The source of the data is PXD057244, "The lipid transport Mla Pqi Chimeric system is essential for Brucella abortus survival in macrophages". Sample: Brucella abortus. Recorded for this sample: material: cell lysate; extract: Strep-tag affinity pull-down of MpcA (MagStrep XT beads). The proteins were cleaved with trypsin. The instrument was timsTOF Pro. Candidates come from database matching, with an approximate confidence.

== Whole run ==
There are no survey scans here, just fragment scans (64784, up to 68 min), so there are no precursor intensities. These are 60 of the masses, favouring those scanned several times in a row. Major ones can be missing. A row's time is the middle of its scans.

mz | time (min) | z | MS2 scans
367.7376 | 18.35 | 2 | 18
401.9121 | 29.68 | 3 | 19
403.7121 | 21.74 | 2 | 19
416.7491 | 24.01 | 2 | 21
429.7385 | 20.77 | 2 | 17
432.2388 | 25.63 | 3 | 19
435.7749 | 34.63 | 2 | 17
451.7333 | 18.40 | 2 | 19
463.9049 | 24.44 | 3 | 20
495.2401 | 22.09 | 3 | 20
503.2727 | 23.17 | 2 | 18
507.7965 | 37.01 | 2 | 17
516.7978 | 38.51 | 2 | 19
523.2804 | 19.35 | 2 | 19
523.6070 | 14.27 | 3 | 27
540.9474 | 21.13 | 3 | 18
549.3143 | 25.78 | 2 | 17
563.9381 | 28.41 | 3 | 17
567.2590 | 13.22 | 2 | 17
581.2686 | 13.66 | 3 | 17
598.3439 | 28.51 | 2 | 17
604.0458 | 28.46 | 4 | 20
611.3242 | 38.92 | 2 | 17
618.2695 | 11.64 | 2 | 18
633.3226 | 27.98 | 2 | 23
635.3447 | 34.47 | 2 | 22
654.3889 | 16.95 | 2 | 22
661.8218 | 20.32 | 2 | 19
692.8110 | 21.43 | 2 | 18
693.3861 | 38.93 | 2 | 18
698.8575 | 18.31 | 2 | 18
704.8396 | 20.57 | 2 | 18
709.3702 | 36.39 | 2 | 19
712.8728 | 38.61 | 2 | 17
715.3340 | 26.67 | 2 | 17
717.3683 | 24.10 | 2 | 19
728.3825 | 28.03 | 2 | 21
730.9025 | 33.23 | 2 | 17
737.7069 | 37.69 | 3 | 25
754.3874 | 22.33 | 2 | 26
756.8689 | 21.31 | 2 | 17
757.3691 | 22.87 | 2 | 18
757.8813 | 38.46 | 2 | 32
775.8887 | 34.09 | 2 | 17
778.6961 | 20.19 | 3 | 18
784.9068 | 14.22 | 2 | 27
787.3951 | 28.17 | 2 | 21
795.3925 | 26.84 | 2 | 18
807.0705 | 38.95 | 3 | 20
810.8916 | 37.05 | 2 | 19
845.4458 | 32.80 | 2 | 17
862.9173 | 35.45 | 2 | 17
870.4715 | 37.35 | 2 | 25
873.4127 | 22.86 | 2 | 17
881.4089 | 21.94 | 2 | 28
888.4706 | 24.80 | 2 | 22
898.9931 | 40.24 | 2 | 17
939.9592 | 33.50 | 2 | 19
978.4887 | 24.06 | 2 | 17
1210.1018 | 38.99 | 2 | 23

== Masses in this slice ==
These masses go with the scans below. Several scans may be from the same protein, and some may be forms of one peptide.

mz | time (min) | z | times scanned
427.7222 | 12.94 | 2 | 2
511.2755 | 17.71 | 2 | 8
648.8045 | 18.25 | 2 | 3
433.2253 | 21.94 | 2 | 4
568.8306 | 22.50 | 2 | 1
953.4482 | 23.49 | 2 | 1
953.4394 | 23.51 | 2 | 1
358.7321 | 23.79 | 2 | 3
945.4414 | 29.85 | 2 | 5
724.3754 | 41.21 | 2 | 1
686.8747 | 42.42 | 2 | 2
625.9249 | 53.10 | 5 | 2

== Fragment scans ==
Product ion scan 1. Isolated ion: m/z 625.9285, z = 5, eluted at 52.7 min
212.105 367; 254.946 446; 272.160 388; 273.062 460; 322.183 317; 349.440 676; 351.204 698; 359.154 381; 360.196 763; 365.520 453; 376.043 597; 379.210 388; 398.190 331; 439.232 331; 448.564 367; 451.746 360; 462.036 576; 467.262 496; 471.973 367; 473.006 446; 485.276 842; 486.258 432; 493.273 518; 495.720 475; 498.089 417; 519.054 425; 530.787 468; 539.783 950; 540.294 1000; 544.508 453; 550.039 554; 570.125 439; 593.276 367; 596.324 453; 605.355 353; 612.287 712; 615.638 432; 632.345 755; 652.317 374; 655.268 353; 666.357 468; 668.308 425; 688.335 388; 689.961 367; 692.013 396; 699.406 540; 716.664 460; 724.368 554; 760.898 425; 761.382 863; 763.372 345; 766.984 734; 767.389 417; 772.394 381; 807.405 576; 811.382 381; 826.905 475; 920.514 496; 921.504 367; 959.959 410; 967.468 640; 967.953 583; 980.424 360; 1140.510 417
Labelled peaks: nothing assigned
Assignment: unassigned

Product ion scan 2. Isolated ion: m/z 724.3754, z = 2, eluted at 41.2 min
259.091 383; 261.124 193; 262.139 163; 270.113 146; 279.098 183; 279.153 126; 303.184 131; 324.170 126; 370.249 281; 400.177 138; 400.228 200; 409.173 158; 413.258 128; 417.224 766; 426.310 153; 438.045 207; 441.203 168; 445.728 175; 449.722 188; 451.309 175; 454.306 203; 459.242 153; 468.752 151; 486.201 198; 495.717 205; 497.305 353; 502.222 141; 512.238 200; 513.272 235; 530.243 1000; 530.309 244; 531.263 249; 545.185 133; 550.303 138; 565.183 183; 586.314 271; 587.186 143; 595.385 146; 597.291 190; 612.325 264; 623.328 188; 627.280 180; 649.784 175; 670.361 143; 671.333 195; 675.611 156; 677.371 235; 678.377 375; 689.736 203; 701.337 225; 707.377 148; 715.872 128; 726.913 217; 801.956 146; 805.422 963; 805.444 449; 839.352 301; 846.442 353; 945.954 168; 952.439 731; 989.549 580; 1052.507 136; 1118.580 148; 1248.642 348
Labelled peaks: nothing assigned
Assignment: no peptide assigned

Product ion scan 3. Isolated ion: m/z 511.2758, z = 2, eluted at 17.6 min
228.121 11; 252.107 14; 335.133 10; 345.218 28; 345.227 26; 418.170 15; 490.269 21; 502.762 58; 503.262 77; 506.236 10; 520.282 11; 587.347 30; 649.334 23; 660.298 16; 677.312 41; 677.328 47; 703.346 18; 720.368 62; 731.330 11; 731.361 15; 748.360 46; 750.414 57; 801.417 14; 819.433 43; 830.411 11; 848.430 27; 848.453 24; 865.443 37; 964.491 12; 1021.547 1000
Labelled peaks: 345.227 -> y3, 587.347 -> y5, 750.414 -> y6, 865.443 -> y7, 677.328 -> b5, 748.360 -> b6, 848.430 -> y7-NH3, 418.170 -> b3-NH3, 660.298 -> b5-NH3, 731.330 -> b6-NH3, 830.411 -> b7-NH3, 649.334 -> a5, 720.368 -> a6, 502.762 -> parent-NH3 2+, 1021.547 -> parent
Assignment: RDYIEAVR, probability 0.99
Protein: LemA hypothetical (lemA, Q57B67)

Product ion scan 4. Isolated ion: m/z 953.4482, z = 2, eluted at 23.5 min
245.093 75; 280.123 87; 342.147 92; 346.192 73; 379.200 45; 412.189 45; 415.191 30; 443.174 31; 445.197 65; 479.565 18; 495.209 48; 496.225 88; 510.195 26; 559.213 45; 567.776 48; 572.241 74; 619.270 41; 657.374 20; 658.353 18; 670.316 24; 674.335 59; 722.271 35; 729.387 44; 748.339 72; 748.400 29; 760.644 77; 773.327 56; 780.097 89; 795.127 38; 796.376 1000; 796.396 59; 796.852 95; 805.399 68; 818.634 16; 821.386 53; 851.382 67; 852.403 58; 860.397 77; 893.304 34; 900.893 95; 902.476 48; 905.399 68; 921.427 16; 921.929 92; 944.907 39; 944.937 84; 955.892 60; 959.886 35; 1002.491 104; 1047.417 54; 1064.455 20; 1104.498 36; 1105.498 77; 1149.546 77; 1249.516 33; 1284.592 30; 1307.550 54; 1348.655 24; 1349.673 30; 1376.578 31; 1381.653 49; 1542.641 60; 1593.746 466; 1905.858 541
Labelled peaks: 658.353 -> y7, 729.387 -> y8, 1002.491 -> y11, 1149.546 -> y12, 674.335 -> y14 2+, 796.376 -> y16 2+, 860.397 -> y17 2+, 412.189 -> b4, 559.213 -> b5, 851.382 -> y17-H2O 2+, 944.937 -> parent-NH3 2+, 1905.858 -> parent, 342.147 -> internal PM[Oxidation]P, 619.270 -> internal PTFSAD
Assignment: DAQPM[Oxidation]PTFSADAGSQAAPK, probability 0.85
Protein: LemA hypothetical (lemA, Q57B67)

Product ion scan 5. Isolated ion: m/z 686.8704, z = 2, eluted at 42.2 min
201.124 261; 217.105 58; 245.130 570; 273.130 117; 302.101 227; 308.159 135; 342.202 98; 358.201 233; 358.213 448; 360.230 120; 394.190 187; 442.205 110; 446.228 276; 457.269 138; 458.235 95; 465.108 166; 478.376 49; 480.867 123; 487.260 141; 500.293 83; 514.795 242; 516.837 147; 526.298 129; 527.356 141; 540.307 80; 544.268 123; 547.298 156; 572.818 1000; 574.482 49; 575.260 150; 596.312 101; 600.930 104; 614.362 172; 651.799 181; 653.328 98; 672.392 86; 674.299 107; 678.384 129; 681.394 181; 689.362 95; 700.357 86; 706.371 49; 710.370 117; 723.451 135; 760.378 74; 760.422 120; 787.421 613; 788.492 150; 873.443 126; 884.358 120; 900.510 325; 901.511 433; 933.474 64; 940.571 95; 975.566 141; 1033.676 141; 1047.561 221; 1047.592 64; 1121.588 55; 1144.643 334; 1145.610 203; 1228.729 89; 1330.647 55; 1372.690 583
Labelled peaks: 446.228 -> y4, 575.260 -> y5, 787.421 -> y7, 900.510 -> y8, 1047.561 -> y9, 1144.643 -> y10, 572.818 -> y10 2+, 308.159 -> b3-H2O, 201.124 -> a2, 342.202 -> internal VIE, 358.213 -> internal PFL, 360.230 -> internal FLV
Assignment: EVPFLVIEDSPK, probability 0.99
Protein: Potassium efflux system family protein (BruAb1_1325, Q57CH5)

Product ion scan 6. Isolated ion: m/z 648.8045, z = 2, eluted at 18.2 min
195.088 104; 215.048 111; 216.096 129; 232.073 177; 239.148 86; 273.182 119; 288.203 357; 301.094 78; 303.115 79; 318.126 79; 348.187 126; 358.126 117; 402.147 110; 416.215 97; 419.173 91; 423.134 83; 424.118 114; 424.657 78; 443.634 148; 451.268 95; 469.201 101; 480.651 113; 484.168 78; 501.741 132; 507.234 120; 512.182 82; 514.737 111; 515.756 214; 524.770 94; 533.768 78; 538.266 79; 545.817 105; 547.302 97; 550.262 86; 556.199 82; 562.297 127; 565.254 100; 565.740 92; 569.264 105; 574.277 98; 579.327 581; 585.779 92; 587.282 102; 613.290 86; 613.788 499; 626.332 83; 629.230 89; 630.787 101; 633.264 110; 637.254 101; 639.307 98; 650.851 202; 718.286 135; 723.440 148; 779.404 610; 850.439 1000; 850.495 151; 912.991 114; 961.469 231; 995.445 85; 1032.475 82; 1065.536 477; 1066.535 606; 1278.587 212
Labelled peaks: 288.203 -> y2, 451.268 -> y3, 579.327 -> y4, 779.404 -> y6, 850.439 -> y7, 1065.536 -> y9, 613.290 -> y10 2+, 232.073 -> b2, 718.286 -> b7, 562.297 -> y4-NH3, 961.469 -> y8-NH3, 301.094 -> b3-H2O, 629.230 -> b6-H2O, 1066.535 -> y9 isotope
Assignment: AC[Carbamidomethyl]SQAEAQYLR, probability 0.99
Protein: Potassium efflux system family protein (BruAb1_1325, Q57CH5)

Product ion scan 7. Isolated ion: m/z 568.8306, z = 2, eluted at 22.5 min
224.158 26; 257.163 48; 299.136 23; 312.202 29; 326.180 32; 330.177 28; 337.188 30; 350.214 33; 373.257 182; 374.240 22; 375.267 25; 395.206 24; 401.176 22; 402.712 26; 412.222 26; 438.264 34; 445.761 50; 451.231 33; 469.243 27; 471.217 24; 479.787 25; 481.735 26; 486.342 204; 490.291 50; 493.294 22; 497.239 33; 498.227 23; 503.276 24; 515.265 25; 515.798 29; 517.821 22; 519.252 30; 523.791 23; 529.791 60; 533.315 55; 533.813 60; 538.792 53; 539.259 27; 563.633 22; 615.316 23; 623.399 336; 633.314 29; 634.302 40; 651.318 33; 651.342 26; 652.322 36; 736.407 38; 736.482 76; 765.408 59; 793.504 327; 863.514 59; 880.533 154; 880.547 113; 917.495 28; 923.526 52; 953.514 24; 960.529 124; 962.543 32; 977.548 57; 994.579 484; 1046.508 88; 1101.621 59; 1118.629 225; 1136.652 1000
Labelled peaks: 373.257 -> y3, 486.342 -> y4, 623.399 -> y5, 312.202 -> y5 2+, 736.482 -> y6, 793.504 -> y7, 880.533 -> y8, 994.579 -> y9, 533.315 -> y10 2+, 401.176 -> b5, 651.318 -> b7, 962.543 -> b10, 257.163 -> y2-NH3, 863.514 -> y8-NH3, 977.548 -> y9-NH3, 497.239 -> b6-NH3, 633.314 -> b7-H2O, 634.302 -> b7-NH3, 1136.652 -> parent, 395.206 -> internal SGLH, 533.813 -> y10 2+ isotope
Assignment: AANSGLHIVVR, probability 0.99
Protein: Potassium efflux system family protein (BruAb1_1325, Q57CH5)

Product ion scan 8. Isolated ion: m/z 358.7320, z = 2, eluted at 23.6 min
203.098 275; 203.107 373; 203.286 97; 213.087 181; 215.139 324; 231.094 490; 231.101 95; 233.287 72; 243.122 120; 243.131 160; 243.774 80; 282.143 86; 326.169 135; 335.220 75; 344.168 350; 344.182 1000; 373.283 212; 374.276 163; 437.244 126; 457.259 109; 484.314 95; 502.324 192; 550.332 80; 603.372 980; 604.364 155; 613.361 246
Labelled peaks: nothing assigned
Assignment: unidentified

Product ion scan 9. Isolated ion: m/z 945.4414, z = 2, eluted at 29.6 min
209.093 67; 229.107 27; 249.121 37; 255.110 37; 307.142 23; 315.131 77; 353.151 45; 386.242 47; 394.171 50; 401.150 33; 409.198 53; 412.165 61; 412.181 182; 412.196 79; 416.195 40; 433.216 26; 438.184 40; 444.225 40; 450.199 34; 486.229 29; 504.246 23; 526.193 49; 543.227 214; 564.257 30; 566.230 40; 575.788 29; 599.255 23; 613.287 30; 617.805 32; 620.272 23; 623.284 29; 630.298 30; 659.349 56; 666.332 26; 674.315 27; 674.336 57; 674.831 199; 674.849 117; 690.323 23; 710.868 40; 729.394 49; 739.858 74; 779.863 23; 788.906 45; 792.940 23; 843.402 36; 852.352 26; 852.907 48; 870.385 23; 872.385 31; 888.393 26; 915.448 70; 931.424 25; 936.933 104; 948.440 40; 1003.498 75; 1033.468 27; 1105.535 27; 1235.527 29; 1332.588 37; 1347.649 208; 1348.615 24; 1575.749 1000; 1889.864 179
Compared with scan 4, this peptide measures about 16.01 Da lighter. Recurring here: that scan's b4, y8 and y14 2+.
Labelled peaks: 386.242 -> y4, 729.394 -> y8, 915.448 -> y10, 1347.649 -> y14, 674.336 -> y14 2+, 739.858 -> y15 2+, 1575.749 -> y16, 315.131 -> b3, 412.181 -> b4, 543.227 -> b5, 888.393 -> b8, 779.863 -> y16-NH3 2+, 843.402 -> y17-H2O 2+, 394.171 -> b4-H2O, 526.193 -> b5-NH3, 870.385 -> b8-H2O, 936.933 -> parent-NH3 2+, 1889.864 -> parent, 504.246 -> internal PTFSA
Assignment: DAQPMPTFSADAGSQAAPK, probability 0.90
Protein: LemA hypothetical (lemA, Q57B67)

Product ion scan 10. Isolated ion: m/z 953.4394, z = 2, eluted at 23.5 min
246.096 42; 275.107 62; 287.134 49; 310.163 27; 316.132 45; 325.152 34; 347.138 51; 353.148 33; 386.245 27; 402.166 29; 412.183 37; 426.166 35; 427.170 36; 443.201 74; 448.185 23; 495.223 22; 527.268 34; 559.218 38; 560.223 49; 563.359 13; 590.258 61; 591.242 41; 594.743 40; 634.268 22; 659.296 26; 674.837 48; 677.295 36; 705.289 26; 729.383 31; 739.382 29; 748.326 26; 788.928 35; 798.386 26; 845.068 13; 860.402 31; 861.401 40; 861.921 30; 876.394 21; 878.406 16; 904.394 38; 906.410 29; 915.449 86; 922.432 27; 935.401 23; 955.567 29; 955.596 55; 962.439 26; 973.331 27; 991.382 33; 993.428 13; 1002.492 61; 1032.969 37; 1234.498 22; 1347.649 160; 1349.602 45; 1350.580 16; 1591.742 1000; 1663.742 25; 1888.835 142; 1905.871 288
The same precursor as scan 4 and at about the same time. Recurring here: scan 4's b4, b5, y8, y11 and y17 2+.
Labelled peaks: 386.245 -> y4, 729.383 -> y8, 915.449 -> y10, 1002.492 -> y11, 1347.649 -> y14, 1591.742 -> y16, 860.402 -> y17 2+, 412.183 -> b4, 559.218 -> b5, 904.394 -> b8, 495.223 -> b5-CH4SO, 287.134 -> a3, 876.394 -> a8, 1905.871 -> parent, 677.295 -> internal PM[Oxidation]PTFS
Assignment: DAQPM[Oxidation]PTFSADAGSQAAPK, probability 0.90
Protein: LemA hypothetical (lemA, Q57B67)

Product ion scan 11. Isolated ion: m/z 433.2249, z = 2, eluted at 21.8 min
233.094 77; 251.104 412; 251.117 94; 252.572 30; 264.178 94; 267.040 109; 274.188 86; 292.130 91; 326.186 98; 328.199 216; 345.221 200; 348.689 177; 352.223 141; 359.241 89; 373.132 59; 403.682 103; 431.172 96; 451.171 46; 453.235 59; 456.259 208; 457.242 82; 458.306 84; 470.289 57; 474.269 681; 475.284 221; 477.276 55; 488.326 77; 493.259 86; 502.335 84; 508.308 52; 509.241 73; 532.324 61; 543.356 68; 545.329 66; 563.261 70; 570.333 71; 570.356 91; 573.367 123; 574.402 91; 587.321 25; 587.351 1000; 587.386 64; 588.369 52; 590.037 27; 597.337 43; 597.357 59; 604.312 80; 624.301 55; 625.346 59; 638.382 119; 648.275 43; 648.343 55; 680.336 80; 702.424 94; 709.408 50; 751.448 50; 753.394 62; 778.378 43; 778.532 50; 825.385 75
Labelled peaks: 274.188 -> y2, 345.221 -> y3, 474.269 -> y4, 587.351 -> y5, 328.199 -> y3-NH3, 456.259 -> y4-H2O, 457.242 -> y4-NH3, 570.333 -> y5-NH3, 251.104 -> a2
Assignment: DYIEAVR, probability 0.99
Protein: LemA hypothetical (lemA, Q57B67)

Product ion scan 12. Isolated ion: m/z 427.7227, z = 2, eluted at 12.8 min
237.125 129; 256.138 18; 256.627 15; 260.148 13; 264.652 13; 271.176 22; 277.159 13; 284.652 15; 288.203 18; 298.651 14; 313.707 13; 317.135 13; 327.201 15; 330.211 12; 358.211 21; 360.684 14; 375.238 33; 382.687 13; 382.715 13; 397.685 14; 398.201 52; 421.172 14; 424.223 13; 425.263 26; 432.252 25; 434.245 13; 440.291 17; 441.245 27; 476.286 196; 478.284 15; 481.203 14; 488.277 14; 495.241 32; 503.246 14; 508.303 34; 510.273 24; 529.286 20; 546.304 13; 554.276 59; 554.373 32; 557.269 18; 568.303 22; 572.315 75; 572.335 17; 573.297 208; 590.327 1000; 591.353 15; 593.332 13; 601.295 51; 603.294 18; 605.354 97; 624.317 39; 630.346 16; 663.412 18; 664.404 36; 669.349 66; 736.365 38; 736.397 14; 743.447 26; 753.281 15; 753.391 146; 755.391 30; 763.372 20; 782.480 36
Labelled peaks: 288.203 -> y2, 375.238 -> y3, 476.286 -> y4, 590.327 -> y5, 753.391 -> y6, 271.176 -> y2-NH3, 358.211 -> y3-NH3, 572.315 -> y5-H2O, 573.297 -> y5-NH3, 736.365 -> y6-NH3, 237.125 -> a2
Assignment: TYNTSLR, probability 0.99
Protein: LemA hypothetical (lemA, Q57B67)

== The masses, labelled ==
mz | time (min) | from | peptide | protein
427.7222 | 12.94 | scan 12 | TYNTSLR | lemA
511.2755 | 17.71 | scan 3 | RDYIEAVR | lemA
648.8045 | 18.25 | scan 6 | AC[Carbamidomethyl]SQAEAQYLR | Potassium efflux system family protein (Q57CH5)
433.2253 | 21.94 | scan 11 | DYIEAVR | lemA
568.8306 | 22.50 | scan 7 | AANSGLHIVVR | Potassium efflux system family protein (Q57CH5)
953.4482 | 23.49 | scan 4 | DAQPM[Oxidation]PTFSADAGSQAAPK | lemA
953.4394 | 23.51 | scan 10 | DAQPM[Oxidation]PTFSADAGSQAAPK | lemA
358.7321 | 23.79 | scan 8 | no label | -
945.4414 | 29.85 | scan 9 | DAQPMPTFSADAGSQAAPK | lemA
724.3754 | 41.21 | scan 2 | no label | -
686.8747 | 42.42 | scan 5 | EVPFLVIEDSPK | Potassium efflux system family protein (Q57CH5)
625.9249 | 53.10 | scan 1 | no label | -

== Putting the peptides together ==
- Scans 3, 4, 9, 10, 11 and 12: 4 peptides of LemA hypothetical (lemA, Q57B67). These scans cover residues 157-171 and 185-203 of its 207 residues.
- Scans 5, 6 and 7: 3 peptides of Potassium efflux system family protein (BruAb1_1325, Q57CH5). These scans cover residues 459-470 and 523-544 of its 619 residues.